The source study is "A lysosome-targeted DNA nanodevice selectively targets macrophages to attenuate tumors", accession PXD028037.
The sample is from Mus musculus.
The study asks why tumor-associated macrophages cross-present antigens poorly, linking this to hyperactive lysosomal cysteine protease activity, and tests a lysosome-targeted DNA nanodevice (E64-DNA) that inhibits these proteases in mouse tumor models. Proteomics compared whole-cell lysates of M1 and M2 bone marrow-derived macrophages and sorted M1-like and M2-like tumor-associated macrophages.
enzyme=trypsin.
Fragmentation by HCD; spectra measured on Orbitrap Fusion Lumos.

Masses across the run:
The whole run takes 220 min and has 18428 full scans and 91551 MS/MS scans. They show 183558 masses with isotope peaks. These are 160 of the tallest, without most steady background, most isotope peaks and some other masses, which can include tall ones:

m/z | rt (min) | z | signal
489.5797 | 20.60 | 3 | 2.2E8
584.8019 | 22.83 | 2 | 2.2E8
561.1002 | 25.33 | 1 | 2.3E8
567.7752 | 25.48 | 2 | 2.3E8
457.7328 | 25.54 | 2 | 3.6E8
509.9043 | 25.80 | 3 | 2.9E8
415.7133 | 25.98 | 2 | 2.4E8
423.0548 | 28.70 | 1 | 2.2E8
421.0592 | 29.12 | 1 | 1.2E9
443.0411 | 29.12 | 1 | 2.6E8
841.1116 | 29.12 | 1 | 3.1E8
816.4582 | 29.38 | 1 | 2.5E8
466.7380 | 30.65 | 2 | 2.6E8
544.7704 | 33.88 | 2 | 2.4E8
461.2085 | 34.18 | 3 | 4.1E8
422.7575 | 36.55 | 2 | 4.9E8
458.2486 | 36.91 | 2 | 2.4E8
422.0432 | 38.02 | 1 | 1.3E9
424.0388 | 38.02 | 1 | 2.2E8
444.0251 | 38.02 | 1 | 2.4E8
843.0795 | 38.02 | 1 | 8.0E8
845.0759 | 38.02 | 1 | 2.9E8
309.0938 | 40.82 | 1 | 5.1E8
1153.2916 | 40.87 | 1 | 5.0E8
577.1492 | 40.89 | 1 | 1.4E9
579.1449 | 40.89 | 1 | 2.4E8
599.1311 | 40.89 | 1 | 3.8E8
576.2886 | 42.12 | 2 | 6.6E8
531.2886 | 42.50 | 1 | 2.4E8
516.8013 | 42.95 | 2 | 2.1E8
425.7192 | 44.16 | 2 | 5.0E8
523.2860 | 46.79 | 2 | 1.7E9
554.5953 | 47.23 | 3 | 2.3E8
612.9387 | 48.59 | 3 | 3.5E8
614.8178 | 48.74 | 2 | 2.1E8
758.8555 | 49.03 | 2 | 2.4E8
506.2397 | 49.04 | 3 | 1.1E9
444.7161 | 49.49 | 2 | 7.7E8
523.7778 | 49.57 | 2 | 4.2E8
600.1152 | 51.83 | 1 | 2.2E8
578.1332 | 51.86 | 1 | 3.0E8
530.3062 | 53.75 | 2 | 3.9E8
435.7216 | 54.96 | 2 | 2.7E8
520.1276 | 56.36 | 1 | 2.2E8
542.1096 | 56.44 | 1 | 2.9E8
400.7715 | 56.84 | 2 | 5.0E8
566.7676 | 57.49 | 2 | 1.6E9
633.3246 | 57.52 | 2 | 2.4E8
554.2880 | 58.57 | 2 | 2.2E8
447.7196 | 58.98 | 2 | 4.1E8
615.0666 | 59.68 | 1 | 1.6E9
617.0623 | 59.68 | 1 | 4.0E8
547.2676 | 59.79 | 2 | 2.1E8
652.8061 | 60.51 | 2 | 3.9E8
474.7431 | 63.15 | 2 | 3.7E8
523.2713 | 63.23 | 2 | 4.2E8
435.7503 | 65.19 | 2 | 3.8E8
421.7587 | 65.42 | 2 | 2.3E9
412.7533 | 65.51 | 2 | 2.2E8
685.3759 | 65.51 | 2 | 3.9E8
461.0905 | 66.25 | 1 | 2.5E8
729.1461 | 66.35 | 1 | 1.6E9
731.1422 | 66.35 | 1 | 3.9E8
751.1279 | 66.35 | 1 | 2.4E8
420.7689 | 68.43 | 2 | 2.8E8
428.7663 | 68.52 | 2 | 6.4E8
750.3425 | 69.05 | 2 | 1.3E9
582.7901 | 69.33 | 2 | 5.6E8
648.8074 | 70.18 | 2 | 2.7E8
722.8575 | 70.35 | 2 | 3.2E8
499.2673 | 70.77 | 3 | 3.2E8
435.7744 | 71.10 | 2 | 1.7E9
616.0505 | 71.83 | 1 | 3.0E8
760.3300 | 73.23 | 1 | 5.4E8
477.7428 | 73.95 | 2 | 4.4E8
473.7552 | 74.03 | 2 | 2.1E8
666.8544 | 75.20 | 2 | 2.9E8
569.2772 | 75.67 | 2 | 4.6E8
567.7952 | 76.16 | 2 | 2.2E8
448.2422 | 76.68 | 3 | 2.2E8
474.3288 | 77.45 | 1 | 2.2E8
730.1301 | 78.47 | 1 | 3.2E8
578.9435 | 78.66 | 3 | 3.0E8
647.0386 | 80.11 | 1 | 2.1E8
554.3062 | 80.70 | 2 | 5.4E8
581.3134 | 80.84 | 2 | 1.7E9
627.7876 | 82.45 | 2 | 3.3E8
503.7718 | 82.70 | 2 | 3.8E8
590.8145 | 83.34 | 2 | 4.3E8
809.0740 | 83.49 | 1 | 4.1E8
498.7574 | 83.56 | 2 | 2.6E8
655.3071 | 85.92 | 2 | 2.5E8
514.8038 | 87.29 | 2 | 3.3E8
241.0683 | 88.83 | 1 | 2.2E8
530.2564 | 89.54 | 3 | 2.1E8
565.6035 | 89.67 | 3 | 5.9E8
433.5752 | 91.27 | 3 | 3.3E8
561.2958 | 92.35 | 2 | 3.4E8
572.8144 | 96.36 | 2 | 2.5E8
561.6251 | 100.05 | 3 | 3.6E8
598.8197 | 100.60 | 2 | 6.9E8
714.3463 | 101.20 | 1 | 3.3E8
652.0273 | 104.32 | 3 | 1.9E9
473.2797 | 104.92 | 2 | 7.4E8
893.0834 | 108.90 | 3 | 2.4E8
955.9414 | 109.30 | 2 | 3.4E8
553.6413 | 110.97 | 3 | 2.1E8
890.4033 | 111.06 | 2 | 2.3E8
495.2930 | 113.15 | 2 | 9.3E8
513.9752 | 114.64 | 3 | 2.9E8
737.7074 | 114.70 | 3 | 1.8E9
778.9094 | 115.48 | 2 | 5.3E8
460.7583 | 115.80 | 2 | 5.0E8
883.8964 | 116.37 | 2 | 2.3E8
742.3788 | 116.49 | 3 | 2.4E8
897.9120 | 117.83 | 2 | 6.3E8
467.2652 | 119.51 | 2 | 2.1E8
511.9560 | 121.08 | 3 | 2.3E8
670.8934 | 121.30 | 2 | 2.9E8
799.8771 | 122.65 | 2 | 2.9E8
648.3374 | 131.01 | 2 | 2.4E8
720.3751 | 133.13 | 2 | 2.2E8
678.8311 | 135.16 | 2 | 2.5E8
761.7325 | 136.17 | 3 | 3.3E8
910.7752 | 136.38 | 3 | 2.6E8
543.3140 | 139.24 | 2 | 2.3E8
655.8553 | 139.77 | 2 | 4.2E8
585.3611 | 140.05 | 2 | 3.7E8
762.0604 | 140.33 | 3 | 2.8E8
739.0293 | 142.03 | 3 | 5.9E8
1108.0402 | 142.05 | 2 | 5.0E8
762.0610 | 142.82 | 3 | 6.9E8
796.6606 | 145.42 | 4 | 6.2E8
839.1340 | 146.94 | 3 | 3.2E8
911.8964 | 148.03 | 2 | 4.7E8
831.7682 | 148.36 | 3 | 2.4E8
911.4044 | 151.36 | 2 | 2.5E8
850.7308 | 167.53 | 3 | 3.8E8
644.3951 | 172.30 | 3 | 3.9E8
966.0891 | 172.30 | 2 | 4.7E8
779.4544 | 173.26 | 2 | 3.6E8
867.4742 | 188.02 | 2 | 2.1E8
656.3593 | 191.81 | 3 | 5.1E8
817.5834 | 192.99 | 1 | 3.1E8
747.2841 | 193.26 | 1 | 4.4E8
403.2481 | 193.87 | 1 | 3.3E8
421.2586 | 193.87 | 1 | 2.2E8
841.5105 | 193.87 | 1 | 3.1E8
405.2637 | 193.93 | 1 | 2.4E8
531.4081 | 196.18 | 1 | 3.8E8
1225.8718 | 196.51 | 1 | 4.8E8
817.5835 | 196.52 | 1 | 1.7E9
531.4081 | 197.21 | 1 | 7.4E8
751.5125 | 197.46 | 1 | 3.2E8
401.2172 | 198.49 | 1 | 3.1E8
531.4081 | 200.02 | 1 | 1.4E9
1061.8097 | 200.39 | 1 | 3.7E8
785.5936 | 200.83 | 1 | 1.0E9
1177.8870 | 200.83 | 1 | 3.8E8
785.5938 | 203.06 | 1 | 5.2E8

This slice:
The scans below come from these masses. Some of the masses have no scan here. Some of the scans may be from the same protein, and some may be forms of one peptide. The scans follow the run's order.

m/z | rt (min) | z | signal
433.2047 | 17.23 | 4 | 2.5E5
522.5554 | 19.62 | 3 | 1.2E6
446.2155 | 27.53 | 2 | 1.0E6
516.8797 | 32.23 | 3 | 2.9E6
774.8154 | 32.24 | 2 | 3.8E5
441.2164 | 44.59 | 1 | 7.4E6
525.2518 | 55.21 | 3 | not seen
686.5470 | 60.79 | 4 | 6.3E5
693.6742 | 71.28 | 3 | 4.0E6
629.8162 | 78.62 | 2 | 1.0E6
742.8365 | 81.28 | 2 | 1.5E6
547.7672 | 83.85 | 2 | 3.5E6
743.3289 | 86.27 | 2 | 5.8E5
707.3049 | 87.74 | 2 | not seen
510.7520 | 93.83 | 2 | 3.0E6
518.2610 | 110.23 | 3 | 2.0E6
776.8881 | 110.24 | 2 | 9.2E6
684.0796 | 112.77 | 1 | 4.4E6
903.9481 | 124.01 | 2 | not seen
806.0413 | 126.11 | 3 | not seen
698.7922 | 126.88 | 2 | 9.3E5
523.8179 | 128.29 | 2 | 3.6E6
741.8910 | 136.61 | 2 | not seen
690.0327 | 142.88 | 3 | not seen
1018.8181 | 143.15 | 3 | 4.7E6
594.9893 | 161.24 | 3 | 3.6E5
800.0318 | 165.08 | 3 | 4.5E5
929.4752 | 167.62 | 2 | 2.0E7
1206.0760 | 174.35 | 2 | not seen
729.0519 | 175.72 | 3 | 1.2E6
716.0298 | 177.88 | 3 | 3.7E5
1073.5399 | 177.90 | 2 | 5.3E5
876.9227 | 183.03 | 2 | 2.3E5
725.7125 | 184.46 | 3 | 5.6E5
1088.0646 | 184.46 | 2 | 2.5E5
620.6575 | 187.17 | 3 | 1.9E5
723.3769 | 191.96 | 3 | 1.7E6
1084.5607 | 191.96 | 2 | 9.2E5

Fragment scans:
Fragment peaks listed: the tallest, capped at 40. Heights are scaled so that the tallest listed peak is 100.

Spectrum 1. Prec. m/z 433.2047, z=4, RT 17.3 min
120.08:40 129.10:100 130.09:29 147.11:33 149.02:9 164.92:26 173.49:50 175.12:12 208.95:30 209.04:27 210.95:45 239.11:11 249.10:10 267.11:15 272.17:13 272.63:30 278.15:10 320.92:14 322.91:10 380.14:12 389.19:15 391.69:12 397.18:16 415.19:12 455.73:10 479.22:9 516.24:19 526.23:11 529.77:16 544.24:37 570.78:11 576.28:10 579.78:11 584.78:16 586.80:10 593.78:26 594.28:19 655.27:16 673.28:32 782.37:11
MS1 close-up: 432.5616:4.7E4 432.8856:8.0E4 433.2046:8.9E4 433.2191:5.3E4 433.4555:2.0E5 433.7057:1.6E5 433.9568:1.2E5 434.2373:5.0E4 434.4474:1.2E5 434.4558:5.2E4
Assignment: EREEEFKTHHEMK [99%]
Source protein: Bcl-2-associated transcription factor 1 (Bclaf1, Q8K019)
Peak identities:
120.08	imm. F
129.10	y(1)-H2O
130.09	y(1)-NH3
147.11	y(1)
239.11	internal TH
249.10	internal HE-H2O
267.11	internal HE
272.63	y(4)++
278.15	y(2)
389.19	y(3)-H2O
391.69	y(6)++
397.18	b(3)-H2O
415.19	b(3)
455.73	y(7)++
516.24	b(8)-H2O++
526.23	b(4)-H2O
544.24	b(4)
584.78	b(9)-H2O++
593.78	b(9)++
655.27	b(5)-H2O
673.28	b(5)
782.37	y(6)

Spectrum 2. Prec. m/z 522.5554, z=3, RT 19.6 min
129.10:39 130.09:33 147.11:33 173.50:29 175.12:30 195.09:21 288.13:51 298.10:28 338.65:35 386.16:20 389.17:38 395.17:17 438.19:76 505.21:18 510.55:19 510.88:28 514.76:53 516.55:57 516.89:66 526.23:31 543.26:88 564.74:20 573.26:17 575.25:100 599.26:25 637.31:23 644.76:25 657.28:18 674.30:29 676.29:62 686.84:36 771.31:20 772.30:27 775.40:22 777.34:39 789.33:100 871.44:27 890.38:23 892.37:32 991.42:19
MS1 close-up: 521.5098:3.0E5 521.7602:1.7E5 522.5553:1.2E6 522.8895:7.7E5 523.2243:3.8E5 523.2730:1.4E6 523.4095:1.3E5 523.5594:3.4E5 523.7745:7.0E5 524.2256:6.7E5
Assignment: QREEMDTTHC[+57.0215]MK [99%]
Source protein: Schlafen family member 5 (Slfn5, Q8CBA2)
Peak identities:
129.10	y(1)-H2O
130.09	y(1)-NH3
147.11	y(1)
288.13	y(4)++
298.10	internal HC[+57.0215]
338.65	y(5)++
386.16	b(6)-H2O++
389.17	y(6)++
395.17	b(6)++
438.19	y(3)
516.55	prec-H2O+++
516.89	prec-NH3+++
526.23	b(4)-NH3
543.26	b(4)
564.74	b(9)++
575.25	y(4)
644.76	b(10)++
657.28	b(5)-NH3
674.30	b(5)
676.29	y(5)
771.31	b(6)-H2O
772.30	b(6)-NH3
777.34	y(6)
789.33	b(6)
890.38	b(7)
892.37	y(7)
991.42	b(8)

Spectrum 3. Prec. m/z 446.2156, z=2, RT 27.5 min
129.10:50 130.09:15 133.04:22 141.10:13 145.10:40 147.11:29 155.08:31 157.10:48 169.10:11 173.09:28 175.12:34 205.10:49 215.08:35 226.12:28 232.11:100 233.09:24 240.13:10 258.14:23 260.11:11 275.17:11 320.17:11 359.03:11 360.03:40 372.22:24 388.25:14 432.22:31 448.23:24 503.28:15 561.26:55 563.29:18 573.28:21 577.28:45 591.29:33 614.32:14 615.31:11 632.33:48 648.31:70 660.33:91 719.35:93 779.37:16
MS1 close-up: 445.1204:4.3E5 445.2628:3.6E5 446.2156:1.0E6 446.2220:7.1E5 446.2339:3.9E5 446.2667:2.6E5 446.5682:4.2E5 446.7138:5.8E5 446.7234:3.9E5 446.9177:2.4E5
Assignment: C[+57.0215]VEDLQK [98%]
Source protein: Schlafen family member 5 (Slfn5, Q8CBA2) (or a close relative)
Peak identities:
129.10	y(1)-H2O
130.09	y(1)-NH3
133.04	a(1)
147.11	y(1)
232.11	a(2)
258.14	y(2)-NH3
260.11	b(2)
275.17	y(2)
388.25	y(3)
503.28	y(4)
614.32	y(5)-H2O
632.33	y(5)
Likely also present: ATAAEC[+57.0215]LR, charge 2, m/z 446.22; its peaks: b(2) 173.09, y(1) 175.12, y(3) 448.23, y(4) 577.28, y(5) 648.31, y(6) 719.35

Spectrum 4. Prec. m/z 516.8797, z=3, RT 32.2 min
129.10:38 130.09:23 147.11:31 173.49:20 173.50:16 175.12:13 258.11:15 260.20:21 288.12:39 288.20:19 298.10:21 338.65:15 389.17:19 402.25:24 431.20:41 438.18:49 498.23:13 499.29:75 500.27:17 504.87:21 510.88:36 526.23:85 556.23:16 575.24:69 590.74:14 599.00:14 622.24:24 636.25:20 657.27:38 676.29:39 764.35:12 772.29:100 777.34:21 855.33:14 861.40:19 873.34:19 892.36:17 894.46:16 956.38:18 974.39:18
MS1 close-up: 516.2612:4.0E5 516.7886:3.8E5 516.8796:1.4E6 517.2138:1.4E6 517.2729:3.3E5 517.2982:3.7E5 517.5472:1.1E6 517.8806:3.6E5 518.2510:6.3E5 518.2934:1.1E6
Against scan 2, this peptide measures about 17.03 Da lighter. The peaks in common include scan 2's y(3), y(4), y(4)++, y(5), y(5)++, y(6), y(6)++ and y(7). Shifted by that mass: scan 2's b(4) to 526.23, b(5) to 657.27, b(6) to 772.29, b(7) to 873.34, b(8) to 974.39.
Assignment: [-17.0265]-QREEMDTTHC[+57.0215]MK [99%]
Source protein: Schlafen family member 5 (Slfn5, Q8CBA2)
Peak identities:
129.10	y(1)-H2O
130.09	y(1)-NH3
147.11	y(1)
288.12	y(4)++
298.10	internal HC[+57.0215]
338.65	y(5)++
389.17	y(6)++
438.18	y(3)
498.23	a(4)
510.88	prec-H2O+++
526.23	b(4)
556.23	b(9)++
575.24	y(4)
636.25	b(10)++
657.27	b(5)
676.29	y(5)
772.29	b(6)
777.34	y(6)
855.33	b(7)-H2O
873.34	b(7)
892.36	y(7)
956.38	b(8)-H2O
974.39	b(8)

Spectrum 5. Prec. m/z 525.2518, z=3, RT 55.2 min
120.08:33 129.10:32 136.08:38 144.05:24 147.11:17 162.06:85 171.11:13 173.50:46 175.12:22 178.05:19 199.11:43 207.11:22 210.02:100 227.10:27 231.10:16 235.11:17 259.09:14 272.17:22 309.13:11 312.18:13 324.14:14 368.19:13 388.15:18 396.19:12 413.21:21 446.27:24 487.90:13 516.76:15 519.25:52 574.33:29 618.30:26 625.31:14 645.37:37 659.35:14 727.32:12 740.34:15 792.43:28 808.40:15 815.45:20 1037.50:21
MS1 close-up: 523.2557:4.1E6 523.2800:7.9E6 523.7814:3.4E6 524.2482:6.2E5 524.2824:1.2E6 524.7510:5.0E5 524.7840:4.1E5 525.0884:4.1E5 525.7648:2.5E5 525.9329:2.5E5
Assignment: not identified

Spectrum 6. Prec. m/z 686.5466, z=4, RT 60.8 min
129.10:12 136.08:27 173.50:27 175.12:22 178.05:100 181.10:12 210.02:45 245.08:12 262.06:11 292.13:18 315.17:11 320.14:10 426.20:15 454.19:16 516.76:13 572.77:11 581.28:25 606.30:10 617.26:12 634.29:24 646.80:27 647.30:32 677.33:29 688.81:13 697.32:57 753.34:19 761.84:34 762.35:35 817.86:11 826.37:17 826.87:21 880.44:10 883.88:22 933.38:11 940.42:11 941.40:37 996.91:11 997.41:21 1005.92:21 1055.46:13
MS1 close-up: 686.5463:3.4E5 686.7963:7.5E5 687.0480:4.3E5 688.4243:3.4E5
Assignment: YQGDGIVEDDEETMENNEEKKDR [99%]
Source protein: Bcl-2-associated transcription factor 1 (Bclaf1, Q8K019)
Peak identities:
136.08	imm. Y
175.12	y(1)
245.08	internal ED
292.13	b(2)
516.76	y(8)++
572.77	y(9)-NH3++
581.28	y(9)++
617.26	b(6)-NH3
634.29	b(6)
646.80	y(10)++
647.30	y(10)++ M+1
688.81	y(11)-NH3++
697.32	y(11)++
753.34	y(12)-NH3++
761.84	y(12)++
762.35	y(12)++ M+1
817.86	y(13)-NH3++
826.37	y(13)++
826.87	y(13)++ M+1
883.88	y(14)++
941.40	y(15)++
996.91	y(16)-H2O++
997.41	y(16)-NH3++
1005.92	y(16)++
1055.46	y(17)++

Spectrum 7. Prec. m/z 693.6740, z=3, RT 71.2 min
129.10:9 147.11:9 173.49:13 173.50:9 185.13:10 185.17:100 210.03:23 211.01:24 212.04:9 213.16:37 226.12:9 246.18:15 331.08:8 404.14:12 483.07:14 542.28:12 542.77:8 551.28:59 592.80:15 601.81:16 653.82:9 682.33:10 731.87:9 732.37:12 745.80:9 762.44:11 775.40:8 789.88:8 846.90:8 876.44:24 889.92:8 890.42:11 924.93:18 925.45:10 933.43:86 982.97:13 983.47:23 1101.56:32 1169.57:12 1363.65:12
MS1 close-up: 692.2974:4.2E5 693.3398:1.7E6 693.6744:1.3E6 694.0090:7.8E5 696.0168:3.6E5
Assignment: unidentified

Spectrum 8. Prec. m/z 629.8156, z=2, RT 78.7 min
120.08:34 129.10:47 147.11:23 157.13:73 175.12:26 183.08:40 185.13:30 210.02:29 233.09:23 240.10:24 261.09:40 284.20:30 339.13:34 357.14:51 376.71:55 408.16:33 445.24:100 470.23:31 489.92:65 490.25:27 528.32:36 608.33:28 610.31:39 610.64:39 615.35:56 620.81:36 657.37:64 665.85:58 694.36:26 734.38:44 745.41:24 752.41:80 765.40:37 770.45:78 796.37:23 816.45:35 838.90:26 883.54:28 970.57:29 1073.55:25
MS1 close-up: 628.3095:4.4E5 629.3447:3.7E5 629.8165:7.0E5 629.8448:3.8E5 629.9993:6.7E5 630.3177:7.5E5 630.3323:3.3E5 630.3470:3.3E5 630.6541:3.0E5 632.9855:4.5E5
Assignment: EMFVHGLPGSGK [99%]
Source protein: Schlafen family member 5 (Slfn5, Q8CBA2)
Peak identities:
120.08	imm. F
129.10	y(1)-H2O
147.11	y(1)
233.09	a(2)
261.09	b(2)
376.71	y(8)++
408.16	b(3)
445.24	y(5)
615.35	y(7)
620.81	prec-H2O++
752.41	y(8)
796.37	b(7)-H2O

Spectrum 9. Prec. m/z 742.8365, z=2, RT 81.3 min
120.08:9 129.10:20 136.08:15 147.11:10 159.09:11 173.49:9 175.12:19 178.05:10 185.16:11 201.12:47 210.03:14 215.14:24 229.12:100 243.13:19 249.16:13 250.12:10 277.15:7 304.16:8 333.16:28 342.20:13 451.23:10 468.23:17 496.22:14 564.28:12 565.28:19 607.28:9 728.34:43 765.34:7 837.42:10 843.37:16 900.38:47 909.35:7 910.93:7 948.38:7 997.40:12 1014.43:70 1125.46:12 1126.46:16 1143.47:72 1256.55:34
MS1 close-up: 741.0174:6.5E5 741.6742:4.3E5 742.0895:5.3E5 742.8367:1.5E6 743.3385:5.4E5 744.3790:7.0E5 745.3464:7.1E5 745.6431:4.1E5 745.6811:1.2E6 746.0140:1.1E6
Assignment: VEIENGDYNFER [99%]
Source protein: Schlafen family member 5 (Slfn5, Q8CBA2)
Peak identities:
120.08	imm. F
136.08	imm. Y
175.12	y(1)
201.12	a(2)
215.14	internal EI-CO
229.12	b(2)
243.13	internal EI
304.16	y(2)
342.20	b(3)
451.23	y(3)
565.28	y(4)
728.34	y(5)
843.37	y(6)
900.38	y(7)
997.40	y(8)-NH3
1014.43	y(8)
1125.46	y(9)-H2O
1126.46	y(9)-H2O M+1
1143.47	y(9)
1256.55	y(10)

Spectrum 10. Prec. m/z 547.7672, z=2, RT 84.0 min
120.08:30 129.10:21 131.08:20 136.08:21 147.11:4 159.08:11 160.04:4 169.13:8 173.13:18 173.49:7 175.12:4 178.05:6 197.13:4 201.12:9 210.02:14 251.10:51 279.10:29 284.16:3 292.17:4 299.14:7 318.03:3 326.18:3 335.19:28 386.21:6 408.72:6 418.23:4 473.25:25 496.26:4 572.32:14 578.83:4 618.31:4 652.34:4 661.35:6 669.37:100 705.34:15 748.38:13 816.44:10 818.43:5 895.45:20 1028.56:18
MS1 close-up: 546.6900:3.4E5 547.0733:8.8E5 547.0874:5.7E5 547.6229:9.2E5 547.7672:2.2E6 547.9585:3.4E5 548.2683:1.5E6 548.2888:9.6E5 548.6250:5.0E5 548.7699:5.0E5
Assignment: DYFPVSPNR [99%]
Source protein: Schlafen family member 5 (Slfn5, Q8CBA2)
Peak identities:
120.08	imm. F
136.08	imm. Y
169.13	internal PV-CO
175.12	y(1)
197.13	internal PV
251.10	a(2)
279.10	b(2)
284.16	internal PVS
326.18	y(6)-H2O++
335.19	y(6)++
386.21	y(3)
408.72	y(7)++
473.25	y(4)
572.32	y(5)
652.34	y(6)-NH3
669.37	y(6)
816.44	y(7)
Likely also present: SAYYKPLLSAEEAAK, charge 3, m/z 547.62; its peaks: y(1) 147.11, b(2) 159.08, y(4) 418.23, y(6) 618.31, y(7) 705.34, y(8) 818.43, y(10) 1028.56

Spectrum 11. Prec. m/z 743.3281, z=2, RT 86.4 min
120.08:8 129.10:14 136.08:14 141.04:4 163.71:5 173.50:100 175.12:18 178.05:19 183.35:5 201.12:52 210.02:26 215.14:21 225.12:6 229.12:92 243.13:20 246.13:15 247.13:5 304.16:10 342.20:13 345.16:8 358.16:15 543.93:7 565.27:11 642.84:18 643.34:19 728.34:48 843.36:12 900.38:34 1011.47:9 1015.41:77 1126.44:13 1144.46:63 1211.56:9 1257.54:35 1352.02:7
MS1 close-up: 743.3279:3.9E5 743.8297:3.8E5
Relative to scan 9, this peptide measures about 0.98 Da heavier. The peaks in common include that scan's b(2), b(3), y(1), y(2), y(4), y(5), y(6) and y(7). Shifted by that mass: scan 9's y(8) to 1015.41, y(9) to 1144.46, y(10) to 1257.54.
Assignment: VEIEN[+0.9840]GDYNFER [99%]
Source protein: Schlafen family member 5 (Slfn5, Q8CBA2)
Peak identities:
120.08	imm. F
136.08	imm. Y
175.12	y(1)
201.12	a(2)
215.14	internal EI-CO
225.12	internal EI-H2O
229.12	b(2)
243.13	internal EI
304.16	y(2)
342.20	b(3)
358.16	internal IEN[+0.9840]
565.27	y(4)
728.34	y(5)
843.36	y(6)
900.38	y(7)
1015.41	y(8)
1126.44	y(9)-H2O
1144.46	y(9)
1257.54	y(10)

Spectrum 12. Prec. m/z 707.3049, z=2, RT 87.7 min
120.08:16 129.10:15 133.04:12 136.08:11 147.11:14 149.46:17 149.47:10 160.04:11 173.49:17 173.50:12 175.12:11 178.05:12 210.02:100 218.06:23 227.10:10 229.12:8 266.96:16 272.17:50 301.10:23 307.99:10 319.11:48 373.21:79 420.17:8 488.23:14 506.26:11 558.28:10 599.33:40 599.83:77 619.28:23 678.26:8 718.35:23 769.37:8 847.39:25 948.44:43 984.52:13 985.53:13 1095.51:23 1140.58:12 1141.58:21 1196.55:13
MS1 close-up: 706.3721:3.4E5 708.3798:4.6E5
Assignment: C[+57.0215]GTFTEVMDPEK [99%]
Source protein: Schlafen family member 5 (Slfn5, Q8CBA2)
Peak identities:
120.08	imm. F
129.10	y(1)-H2O
133.04	a(1)
147.11	y(1)
218.06	b(2)
227.10	internal PE
229.12	internal EV
301.10	b(3)-H2O
319.11	b(3)
373.21	y(3)
488.23	y(4)
619.28	y(5)
678.26	b(6)-H2O
718.35	y(6)
847.39	y(7)
948.44	y(8)
1095.51	y(9)
1196.55	y(10)

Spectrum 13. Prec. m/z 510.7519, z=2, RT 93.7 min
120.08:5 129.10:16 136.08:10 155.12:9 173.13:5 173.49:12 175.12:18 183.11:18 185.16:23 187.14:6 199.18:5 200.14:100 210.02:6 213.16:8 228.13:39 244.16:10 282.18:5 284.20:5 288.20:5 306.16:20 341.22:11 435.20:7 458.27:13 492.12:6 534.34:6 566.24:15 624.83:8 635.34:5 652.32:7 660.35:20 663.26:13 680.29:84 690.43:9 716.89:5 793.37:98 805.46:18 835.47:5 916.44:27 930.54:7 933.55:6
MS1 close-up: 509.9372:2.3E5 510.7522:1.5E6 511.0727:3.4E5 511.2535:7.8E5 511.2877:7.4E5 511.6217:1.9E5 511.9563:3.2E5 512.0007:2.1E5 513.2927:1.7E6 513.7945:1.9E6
Assignment: NLINMEMR [99%]
Source protein: Schlafen family member 5 (Slfn5, Q8CBA2)
Peak identities:
175.12	y(1)
200.14	a(2)
228.13	b(2)
306.16	y(2)
341.22	b(3)
435.20	y(3)
566.24	y(4)
663.26	y(5)-NH3
680.29	y(5)
793.37	y(6)

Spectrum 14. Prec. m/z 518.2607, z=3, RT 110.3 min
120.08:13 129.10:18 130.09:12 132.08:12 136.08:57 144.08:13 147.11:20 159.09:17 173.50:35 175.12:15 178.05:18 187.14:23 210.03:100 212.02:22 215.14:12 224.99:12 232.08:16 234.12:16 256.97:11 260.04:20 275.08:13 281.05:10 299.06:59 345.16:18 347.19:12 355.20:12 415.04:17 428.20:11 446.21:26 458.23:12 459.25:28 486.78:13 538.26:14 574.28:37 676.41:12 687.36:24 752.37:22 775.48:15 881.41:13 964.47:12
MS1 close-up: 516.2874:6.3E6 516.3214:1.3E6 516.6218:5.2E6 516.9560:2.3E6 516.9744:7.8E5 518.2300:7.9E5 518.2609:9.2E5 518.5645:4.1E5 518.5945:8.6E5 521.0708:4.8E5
Assignment: TIC[+57.0215]AILENYQAEK [99%]
Source protein: Serine--tRNA ligase, cytoplasmic (Sars1, P26638)
Peak identities:
129.10	y(1)-H2O
130.09	y(1)-NH3
136.08	imm. Y
147.11	y(1)
187.14	a(2)
215.14	b(2)
345.16	internal IC[+57.0215]A
347.19	y(3)
428.20	b(4)-H2O
446.21	b(4)
458.23	y(4)-NH3
752.37	y(6)
881.41	y(7)
Likely also present: NC[+57.0215]WQNYLDFHR, charge 3, m/z 518.23; its peaks: y(1) 175.12, b(2) 275.08, y(3) 459.25, y(4) 574.28, y(5) 687.36, y(7) 964.47

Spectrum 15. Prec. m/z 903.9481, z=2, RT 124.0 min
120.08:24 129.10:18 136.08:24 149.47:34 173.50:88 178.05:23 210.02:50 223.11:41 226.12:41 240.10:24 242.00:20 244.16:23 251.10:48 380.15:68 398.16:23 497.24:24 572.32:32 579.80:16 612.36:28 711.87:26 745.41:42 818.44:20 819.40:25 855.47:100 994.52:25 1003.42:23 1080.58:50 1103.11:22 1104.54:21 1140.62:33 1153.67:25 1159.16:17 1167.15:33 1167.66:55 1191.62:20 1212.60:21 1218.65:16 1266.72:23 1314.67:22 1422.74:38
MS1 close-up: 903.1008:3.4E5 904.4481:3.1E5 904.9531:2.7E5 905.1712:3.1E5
Assignment: no reliable match

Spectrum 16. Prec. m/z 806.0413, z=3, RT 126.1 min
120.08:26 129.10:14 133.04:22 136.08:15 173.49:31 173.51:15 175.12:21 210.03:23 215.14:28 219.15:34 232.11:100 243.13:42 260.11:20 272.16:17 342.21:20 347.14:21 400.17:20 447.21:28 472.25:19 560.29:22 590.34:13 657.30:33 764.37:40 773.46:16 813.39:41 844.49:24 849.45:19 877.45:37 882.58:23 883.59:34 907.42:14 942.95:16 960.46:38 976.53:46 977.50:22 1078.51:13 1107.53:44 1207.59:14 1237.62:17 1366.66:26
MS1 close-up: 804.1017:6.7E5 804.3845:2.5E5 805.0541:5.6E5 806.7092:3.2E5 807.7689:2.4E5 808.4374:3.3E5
Assignment: C[+57.0215]VSALANSEGGYVFFGVHDETR as its M+1 isotope [90%]
Source protein: Schlafen family member 5 (Slfn5, Q8CBA2)
Peak identities:
120.08	imm. F
133.04	a(1)
136.08	imm. Y
175.12	y(1)
232.11	a(2)
260.11	b(2)
272.16	internal SAL
347.14	b(3)
400.17	b(4)-H2O
657.30	y(5)
813.39	y(7)
907.42	y(16)++
942.95	y(17)++
960.46	y(8)
1078.51	y(20)++
1107.53	y(9)

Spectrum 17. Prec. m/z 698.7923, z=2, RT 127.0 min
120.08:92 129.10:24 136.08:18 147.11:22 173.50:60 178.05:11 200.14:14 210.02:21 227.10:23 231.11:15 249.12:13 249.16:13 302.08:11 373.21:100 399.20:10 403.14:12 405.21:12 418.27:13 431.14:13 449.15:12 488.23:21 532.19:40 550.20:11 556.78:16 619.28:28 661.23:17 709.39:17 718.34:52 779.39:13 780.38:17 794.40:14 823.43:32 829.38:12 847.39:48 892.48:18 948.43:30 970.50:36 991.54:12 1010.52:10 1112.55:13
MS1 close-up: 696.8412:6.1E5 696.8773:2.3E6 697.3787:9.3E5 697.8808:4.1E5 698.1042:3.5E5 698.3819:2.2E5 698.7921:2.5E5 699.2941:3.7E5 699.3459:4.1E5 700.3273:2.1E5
Against scan 12, the neutral mass is about 17.03 Da lighter. Recurring here: that scan's y(1), y(3), y(4), y(5), y(6), y(7) and y(8). Moved by the same mass: that scan's b(3) to 302.08.
Assignment: C[+39.9949]GTFTEVMDPEK [70%]
Source protein: Schlafen family member 5 (Slfn5, Q8CBA2), if the peptide is right
Peak identities:
120.08	imm. F
129.10	y(1)-H2O
147.11	y(1)
227.10	internal PE
231.11	internal TF-H2O
249.12	internal TF
302.08	b(3)
373.21	y(3)
431.14	b(4)-H2O
449.15	b(4)
488.23	y(4)
532.19	b(5)-H2O
550.20	b(5)
619.28	y(5)
661.23	b(6)-H2O
718.34	y(6)
829.38	y(7)-H2O
847.39	y(7)
948.43	y(8)

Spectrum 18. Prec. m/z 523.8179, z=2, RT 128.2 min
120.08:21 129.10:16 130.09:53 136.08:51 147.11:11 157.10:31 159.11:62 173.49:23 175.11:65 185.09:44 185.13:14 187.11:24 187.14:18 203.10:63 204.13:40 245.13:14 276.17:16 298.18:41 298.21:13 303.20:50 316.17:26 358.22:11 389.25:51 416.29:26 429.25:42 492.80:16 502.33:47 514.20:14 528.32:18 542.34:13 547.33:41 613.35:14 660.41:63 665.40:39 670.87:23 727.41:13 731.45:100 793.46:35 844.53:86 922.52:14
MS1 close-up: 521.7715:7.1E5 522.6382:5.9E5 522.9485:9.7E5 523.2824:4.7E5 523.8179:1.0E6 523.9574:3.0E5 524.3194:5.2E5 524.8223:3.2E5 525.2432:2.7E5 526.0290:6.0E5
Assignment: TTLALMIVGK [99%]
Source protein: Schlafen family member 5 (Slfn5, Q8CBA2)
Peak identities:
129.10	y(1)-H2O
130.09	y(1)-NH3
147.11	y(1)
157.10	internal VG
175.11	a(2)
185.09	b(2)-H2O
185.13	internal LA
187.11	y(2)-NH3
203.10	b(2)
204.13	y(2)
245.13	internal LM
298.18	b(3)-H2O
298.21	internal LAL
303.20	y(3)
316.17	internal ALM
358.22	internal LMI
416.29	y(4)
429.25	internal LALM
547.33	y(5)
660.41	y(6)
731.45	y(7)
844.53	y(8)

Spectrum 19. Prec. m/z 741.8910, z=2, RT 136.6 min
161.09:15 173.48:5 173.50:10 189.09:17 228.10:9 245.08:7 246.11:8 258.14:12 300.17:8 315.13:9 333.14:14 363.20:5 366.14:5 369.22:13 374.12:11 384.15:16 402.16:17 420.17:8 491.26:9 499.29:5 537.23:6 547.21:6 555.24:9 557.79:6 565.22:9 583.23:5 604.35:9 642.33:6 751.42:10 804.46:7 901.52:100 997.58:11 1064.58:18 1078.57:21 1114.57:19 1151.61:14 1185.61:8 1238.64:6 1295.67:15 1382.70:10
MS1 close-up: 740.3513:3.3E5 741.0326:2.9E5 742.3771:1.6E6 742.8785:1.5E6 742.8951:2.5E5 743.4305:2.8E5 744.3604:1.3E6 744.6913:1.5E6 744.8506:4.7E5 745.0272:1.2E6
Assignment: TGVFPETPWVPPR [90%]
Source protein: 1-acyl-sn-glycerol-3-phosphate acyltransferase delta (Agpat4, Q8K4X7)
Peak identities:
258.14	b(3)
369.22	y(3)
491.26	y(8)++
751.42	y(6)
1078.57	y(9)
1114.57	b(10)

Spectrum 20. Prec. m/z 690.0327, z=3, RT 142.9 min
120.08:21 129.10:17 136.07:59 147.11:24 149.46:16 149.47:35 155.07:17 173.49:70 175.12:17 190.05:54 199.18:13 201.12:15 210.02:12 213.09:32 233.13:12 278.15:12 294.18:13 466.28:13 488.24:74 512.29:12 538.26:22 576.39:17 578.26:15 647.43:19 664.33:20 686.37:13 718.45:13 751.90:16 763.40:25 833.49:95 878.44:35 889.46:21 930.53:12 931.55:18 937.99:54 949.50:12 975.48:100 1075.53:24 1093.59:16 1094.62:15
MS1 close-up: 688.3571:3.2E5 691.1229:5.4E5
Assignment: VLLHLAADPYPDVSDLAMK [99%]
Source protein: Regulatory-associated protein of mTOR (Rptor, Q8K4Q0)
Peak identities:
129.10	y(1)-H2O
136.07	imm. Y
147.11	y(1)
213.09	internal DP
278.15	y(2)
488.24	y(9)++
576.39	b(5)
647.43	b(6)
664.33	y(6)
718.45	b(7)
763.40	y(7)
833.49	b(8)
878.44	y(8)
930.53	b(9)
975.48	y(9)
1093.59	b(10)

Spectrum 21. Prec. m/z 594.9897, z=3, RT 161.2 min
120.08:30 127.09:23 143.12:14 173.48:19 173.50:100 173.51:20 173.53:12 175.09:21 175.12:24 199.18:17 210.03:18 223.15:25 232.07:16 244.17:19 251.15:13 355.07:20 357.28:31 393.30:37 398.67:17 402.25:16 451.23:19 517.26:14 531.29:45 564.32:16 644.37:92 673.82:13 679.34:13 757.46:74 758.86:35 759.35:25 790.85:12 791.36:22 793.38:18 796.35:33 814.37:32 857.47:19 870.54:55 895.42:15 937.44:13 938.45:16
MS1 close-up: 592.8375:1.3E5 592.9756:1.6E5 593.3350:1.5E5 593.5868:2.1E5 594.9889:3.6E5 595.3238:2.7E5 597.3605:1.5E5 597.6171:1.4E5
Assignment: none found

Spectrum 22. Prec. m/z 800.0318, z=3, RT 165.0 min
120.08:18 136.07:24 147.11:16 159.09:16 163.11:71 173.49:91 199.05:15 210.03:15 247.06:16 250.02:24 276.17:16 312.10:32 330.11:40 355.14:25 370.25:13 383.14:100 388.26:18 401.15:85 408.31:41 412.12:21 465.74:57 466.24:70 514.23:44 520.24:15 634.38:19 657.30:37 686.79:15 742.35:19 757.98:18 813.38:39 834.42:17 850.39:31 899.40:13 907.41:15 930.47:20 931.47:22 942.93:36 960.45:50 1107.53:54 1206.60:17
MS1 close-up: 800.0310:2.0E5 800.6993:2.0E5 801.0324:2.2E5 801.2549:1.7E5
Assignment: C[+39.9949]VSALANSEGGYVFFGVHDETR [70%]
Source protein: Schlafen family member 5 (Slfn5, Q8CBA2), if the peptide is right
Peak identities:
120.08	imm. F
136.07	imm. Y
276.17	y(2)
312.10	b(3)-H2O
330.11	b(3)
383.14	b(4)-H2O
401.15	b(4)
514.23	b(5)
520.24	y(4)
657.30	y(5)
742.35	y(13)++
813.38	y(7)
850.39	y(15)++
907.41	y(16)++
942.93	y(17)++
960.45	y(8)
1107.53	y(9)
1206.60	y(10)

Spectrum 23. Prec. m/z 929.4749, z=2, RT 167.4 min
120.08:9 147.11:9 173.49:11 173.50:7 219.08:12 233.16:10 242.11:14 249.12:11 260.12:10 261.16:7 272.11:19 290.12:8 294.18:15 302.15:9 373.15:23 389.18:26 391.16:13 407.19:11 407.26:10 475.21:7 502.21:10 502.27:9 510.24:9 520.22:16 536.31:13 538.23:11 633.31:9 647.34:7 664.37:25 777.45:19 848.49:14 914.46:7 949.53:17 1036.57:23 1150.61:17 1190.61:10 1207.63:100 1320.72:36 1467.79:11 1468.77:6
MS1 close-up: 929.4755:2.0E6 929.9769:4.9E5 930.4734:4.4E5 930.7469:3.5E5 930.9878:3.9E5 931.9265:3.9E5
Assignment: MSATFIGNSTAIQELFK [90%]
Source protein: Tubulin beta-4B chain (Tubb4b, P68372) (or a close relative)
Peak identities:
120.08	imm. F
147.11	y(1)
219.08	b(2)
233.16	internal FI-CO
242.11	internal SAT-H2O
249.12	internal TF
260.12	internal SAT
261.16	internal FI
272.11	b(3)-H2O
290.12	b(3)
294.18	y(2)
373.15	b(4)-H2O
391.16	b(4)
407.19	internal SATF
407.26	y(3)
510.24	a(5)
520.22	b(5)-H2O
536.31	y(4)
538.23	b(5)
633.31	b(6)-H2O
647.34	y(5)-NH3
664.37	y(5)
777.45	y(6)
848.49	y(7)
949.53	y(8)
1036.57	y(9)
1150.61	y(10)
1190.61	y(11)-NH3
1207.63	y(11)
1320.72	y(12)
1467.79	y(13)

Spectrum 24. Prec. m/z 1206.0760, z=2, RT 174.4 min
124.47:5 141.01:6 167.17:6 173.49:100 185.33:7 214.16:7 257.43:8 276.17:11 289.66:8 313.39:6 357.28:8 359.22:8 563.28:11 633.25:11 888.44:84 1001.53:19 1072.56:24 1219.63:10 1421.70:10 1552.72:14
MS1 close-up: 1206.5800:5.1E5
Assignment: VDGETMIIMDSFALPVEGTETR [90%]
Source protein: COP9 signalosome complex subunit 5 (Cops5, O35864)
Peak identities:
276.17	y(2)
563.28	y(5)
633.25	b(6)
888.44	y(8)
1001.53	y(9)
1072.56	y(10)
1219.63	y(11)
1421.70	y(13)
1552.72	y(14)

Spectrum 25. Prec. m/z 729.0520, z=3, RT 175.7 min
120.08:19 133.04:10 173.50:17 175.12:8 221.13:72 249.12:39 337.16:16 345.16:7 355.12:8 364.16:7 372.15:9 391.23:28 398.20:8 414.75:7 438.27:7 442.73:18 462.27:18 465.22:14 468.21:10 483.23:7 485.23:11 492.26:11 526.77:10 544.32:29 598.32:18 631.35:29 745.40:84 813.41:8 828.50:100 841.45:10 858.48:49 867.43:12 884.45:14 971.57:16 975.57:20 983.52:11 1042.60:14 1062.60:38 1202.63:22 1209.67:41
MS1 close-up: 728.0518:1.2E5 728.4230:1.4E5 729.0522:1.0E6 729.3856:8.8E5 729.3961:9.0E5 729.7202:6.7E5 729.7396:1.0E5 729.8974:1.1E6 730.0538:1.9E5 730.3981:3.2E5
Assignment: QNEIISQAVC[+57.0215]ALLNSGGGVVR [99%]
Source protein: Schlafen family member 5 (Slfn5, Q8CBA2)
Peak identities:
133.04	imm. C(cam)
175.12	y(1)
345.16	internal C[+57.0215]AL
355.12	b(3)-NH3
372.15	b(3)
468.21	b(4)-NH3
485.23	b(4)
544.32	y(6)
598.32	b(5)
631.35	y(7)
745.40	y(8)
813.41	b(7)
841.45	y(9)-NH3
858.48	y(9)
867.43	b(8)-NH3
884.45	b(8)
971.57	y(10)
983.52	b(9)
1042.60	y(11)
1202.63	y(12)
Likely also present: TFFSFPAVVAPFK, charge 2, m/z 729.40; its peaks: b(2) 249.12, y(3) 391.23, y(4) 462.27, y(8) 828.50, y(9) 975.57, y(10) 1062.60, y(11) 1209.67

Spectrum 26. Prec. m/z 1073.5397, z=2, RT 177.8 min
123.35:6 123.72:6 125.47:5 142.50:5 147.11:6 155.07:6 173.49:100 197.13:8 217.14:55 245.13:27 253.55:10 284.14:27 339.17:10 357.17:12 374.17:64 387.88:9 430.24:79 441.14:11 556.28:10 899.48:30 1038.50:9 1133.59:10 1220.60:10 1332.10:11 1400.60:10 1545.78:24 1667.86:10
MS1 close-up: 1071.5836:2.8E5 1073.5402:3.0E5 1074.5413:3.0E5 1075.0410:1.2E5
Assignment: MIEINPDLSSFPQMIPWK [90%]
Source protein: Schlafen family member 5 (Slfn5, Q8CBA2)
Peak identities:
147.11	y(1)
217.14	a(2)
245.13	b(2)
284.14	internal PW
374.17	b(3)
430.24	y(3)
899.48	y(7)
1133.59	y(9)
1220.60	y(10)
1545.78	y(13)

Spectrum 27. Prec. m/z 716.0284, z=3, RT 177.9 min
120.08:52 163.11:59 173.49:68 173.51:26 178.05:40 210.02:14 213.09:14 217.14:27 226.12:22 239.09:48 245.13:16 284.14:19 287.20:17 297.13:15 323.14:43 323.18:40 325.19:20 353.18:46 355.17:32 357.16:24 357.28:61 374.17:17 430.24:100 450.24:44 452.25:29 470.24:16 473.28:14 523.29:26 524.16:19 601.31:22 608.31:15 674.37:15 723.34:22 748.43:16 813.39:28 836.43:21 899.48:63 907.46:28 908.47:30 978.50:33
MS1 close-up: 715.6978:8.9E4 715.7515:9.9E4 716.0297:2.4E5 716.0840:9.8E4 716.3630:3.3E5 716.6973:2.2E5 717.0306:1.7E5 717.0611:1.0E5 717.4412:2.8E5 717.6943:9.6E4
Same neutral mass as scan 26, at another charge and at about the same time. The peaks in common include scan 26's b(2), b(3), y(3) and y(7).
Assignment: MIEINPDLSSFPQMIPWK [90%]
Source protein: Schlafen family member 5 (Slfn5, Q8CBA2)
Peak identities:
120.08	imm. F
217.14	a(2)
245.13	b(2)
325.19	internal INP
357.16	internal PQM
374.17	b(3)
430.24	y(3)
450.24	y(7)++
470.24	internal PQMI
601.31	b(5)
674.37	y(5)
813.39	b(7)
899.48	y(7)
908.47	b(8)-H2O

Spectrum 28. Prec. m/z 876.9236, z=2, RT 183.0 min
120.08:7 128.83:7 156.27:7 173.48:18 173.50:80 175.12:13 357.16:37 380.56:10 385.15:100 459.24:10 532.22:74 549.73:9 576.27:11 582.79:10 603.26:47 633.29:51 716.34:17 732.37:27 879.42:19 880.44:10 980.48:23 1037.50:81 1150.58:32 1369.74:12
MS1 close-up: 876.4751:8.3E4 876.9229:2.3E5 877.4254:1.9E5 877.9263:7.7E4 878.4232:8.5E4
Assignment: C[+39.9949]AAVFALGTFVGNSAER [70%]
Source protein: Regulatory-associated protein of mTOR (Rptor, Q8K4Q0), if the peptide is right
Peak identities:
120.08	imm. F
175.12	y(1)
357.16	a(4)
385.15	b(4)
532.22	b(5)
576.27	y(5)
603.26	b(6)
633.29	y(6)
716.34	b(7)
732.37	y(7)
879.42	y(8)
980.48	y(9)
1037.50	y(10)
1150.58	y(11)

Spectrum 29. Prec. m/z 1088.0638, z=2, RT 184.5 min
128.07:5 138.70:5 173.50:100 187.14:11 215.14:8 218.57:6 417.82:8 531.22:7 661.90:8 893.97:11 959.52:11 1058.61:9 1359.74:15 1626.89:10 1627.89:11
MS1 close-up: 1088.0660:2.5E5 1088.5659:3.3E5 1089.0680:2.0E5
Assignment: TLSSC[+57.0215]PAVDSVVSLLDGVVEK [90%]
Source protein: E3 ubiquitin-protein transferase MAEA (Maea, Q4VC33)
Peak identities:
187.14	a(2)
215.14	b(2)
531.22	b(5)-H2O
893.97	y(17)++
959.52	y(9)
1058.61	y(10)
1359.74	y(13)
1626.89	y(16)
1627.89	y(16) M+1

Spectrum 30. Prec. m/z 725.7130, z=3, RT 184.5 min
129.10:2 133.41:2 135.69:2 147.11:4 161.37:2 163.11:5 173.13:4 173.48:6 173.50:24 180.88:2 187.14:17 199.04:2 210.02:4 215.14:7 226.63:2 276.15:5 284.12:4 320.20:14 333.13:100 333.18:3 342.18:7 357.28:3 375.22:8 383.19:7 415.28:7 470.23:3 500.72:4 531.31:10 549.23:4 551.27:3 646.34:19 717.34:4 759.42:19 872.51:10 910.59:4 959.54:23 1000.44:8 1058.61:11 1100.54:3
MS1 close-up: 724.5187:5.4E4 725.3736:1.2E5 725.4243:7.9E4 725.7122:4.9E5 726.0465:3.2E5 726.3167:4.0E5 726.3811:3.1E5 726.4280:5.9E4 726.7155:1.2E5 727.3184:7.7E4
The same neutral mass as scan 29, at another charge and at about the same time. Recurring here: that scan's b(2), y(9) and y(10).
Assignment: TLSSC[+57.0215]PAVDSVVSLLDGVVEK [99%]
Source protein: E3 ubiquitin-protein transferase MAEA (Maea, Q4VC33)
Peak identities:
129.10	y(1)-H2O
147.11	y(1)
187.14	a(2)
215.14	b(2)
276.15	y(2)
375.22	y(3)
383.19	internal PAVD
470.23	internal PAVDS
531.31	y(5)
549.23	b(5)
646.34	y(6)
759.42	y(7)
872.51	y(8)
959.54	y(9)
1000.44	b(10)-H2O
1058.61	y(10)

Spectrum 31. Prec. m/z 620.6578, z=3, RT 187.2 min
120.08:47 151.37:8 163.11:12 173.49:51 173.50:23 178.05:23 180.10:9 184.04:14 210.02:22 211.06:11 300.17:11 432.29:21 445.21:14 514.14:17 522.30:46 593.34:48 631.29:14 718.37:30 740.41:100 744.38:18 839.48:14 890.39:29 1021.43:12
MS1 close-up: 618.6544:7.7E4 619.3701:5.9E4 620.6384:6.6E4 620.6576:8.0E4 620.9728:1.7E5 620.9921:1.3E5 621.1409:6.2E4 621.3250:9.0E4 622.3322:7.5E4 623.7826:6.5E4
Assignment: WLLAEMLGDLTDNQLK [60%]
Source protein: Eukaryotic translation initiation factor 3 subunit K (Eif3k, Q9DBZ5), if the peptide is right
Peak identities:
300.17	b(2)
718.37	y(6)
744.38	b(6)
Likely also present: FGVEQDVDMVFASFIR, charge 3, m/z 620.64; its peaks: y(4) 522.30, y(5) 593.34, y(6) 740.41, y(7) 839.48, b(8) 890.39, b(9) 1021.43

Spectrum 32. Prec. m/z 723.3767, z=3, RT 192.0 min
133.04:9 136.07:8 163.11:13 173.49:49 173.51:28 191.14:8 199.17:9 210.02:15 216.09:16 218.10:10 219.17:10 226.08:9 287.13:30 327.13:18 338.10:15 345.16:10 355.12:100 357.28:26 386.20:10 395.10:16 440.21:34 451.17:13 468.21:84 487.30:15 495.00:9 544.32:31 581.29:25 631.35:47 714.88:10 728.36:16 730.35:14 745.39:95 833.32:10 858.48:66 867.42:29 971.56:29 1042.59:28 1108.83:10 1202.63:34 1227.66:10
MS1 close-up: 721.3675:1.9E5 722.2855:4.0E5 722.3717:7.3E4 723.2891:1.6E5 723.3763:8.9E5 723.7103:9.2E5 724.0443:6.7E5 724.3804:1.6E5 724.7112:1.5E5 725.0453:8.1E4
Relative to scan 25, the neutral mass is about 17.03 Da lighter. Recurring here: that scan's y(6), y(7), y(8), y(9), y(10), y(11) and y(12). Shifted by that mass: that scan's b(3) to 355.12, b(4) to 468.21, b(5) to 581.29, b(8) to 867.42.
Assignment: [-17.0265]-QNEIISQAVC[+57.0215]ALLNSGGGVVR [99%]
Source protein: Schlafen family member 5 (Slfn5, Q8CBA2)
Peak identities:
133.04	imm. C(cam)
226.08	b(2)
287.13	internal SQA
327.13	a(3)
338.10	b(3)-NH3
345.16	internal C[+57.0215]AL
355.12	b(3)
386.20	internal SQAV
440.21	a(4)
451.17	b(4)-NH3
468.21	b(4)
487.30	y(5)
544.32	y(6)
581.29	b(5)
631.35	y(7)
728.36	y(8)-NH3
745.39	y(8)
858.48	y(9)
867.42	b(8)
971.56	y(10)
1042.59	y(11)
1202.63	y(12)

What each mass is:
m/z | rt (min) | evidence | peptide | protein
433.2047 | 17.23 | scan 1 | EREEEFKTHHEMK | Bclaf1
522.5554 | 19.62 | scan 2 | QREEMDTTHC[+57.0215]MK | Slfn5
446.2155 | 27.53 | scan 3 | C[+57.0215]VEDLQK | Slfn5 (or a close relative)
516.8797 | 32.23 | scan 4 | [-17.0265]-QREEMDTTHC[+57.0215]MK | Slfn5
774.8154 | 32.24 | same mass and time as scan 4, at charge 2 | [-17.0265]-QREEMDTTHC[+57.0215]MK | Slfn5
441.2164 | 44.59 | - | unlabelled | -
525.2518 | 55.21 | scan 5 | unlabelled | -
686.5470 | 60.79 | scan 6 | YQGDGIVEDDEETMENNEEKKDR | Bclaf1
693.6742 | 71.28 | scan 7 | unlabelled | -
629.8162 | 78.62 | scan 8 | EMFVHGLPGSGK | Slfn5
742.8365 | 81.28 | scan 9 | VEIENGDYNFER | Slfn5
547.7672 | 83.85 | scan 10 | DYFPVSPNR | Slfn5
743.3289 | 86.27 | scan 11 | VEIEN[+0.9840]GDYNFER | Slfn5
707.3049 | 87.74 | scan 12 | C[+57.0215]GTFTEVMDPEK | Slfn5
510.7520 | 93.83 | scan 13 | NLINMEMR | Slfn5
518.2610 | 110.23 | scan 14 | TIC[+57.0215]AILENYQAEK | Sars1
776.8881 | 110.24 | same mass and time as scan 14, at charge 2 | TIC[+57.0215]AILENYQAEK | Sars1
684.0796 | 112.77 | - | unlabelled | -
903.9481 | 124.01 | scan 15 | unlabelled | -
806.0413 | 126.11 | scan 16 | C[+57.0215]VSALANSEGGYVFFGVHDETR as its M+1 isotope | Slfn5
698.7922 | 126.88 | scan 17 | C[+39.9949]GTFTEVMDPEK (uncertain) | Slfn5, if the peptide is right
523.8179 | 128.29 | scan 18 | TTLALMIVGK | Slfn5
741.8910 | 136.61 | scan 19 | TGVFPETPWVPPR | Agpat4
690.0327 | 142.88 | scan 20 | VLLHLAADPYPDVSDLAMK | Rptor
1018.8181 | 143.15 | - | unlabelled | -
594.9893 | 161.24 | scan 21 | unlabelled | -
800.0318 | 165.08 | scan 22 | C[+39.9949]VSALANSEGGYVFFGVHDETR (uncertain) | Slfn5, if the peptide is right
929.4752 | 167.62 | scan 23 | MSATFIGNSTAIQELFK | Tubb4b (or a close relative)
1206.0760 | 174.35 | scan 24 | VDGETMIIMDSFALPVEGTETR | Cops5
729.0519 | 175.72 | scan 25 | QNEIISQAVC[+57.0215]ALLNSGGGVVR | Slfn5
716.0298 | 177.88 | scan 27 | MIEINPDLSSFPQMIPWK | Slfn5
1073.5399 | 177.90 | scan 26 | MIEINPDLSSFPQMIPWK | Slfn5
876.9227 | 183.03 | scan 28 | C[+39.9949]AAVFALGTFVGNSAER (uncertain) | Rptor, if the peptide is right
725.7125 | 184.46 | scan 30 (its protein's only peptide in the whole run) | TLSSC[+57.0215]PAVDSVVSLLDGVVEK | Maea (rests on one peptide)
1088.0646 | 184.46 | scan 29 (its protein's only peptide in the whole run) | TLSSC[+57.0215]PAVDSVVSLLDGVVEK | Maea (rests on one peptide)
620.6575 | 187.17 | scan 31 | WLLAEMLGDLTDNQLK (uncertain) | Eif3k, if the peptide is right
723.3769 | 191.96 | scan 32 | [-17.0265]-QNEIISQAVC[+57.0215]ALLNSGGGVVR | Slfn5
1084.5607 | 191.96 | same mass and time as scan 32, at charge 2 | [-17.0265]-QNEIISQAVC[+57.0215]ALLNSGGGVVR | Slfn5

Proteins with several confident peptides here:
- Scans 1 and 6: 2 peptides of Bcl-2-associated transcription factor 1 (Bclaf1, Q8K019). These scans cover residues 771-783 and 891-913 of its 919 residues.
- Scans 2, 3, 4, 8, 9, 10, 11, 12, 13, 16, 18, 25, 26, 27 and 32: 11 peptides of Schlafen family member 5 (Slfn5, Q8CBA2). These scans cover residues 27-71, 122-133, 211-232, 328-345, 365-380, 401-408 and 569-590 of its 884 residues. 1 of the peptides could also come from a close relative. Scans 17 and 22 may belong here too.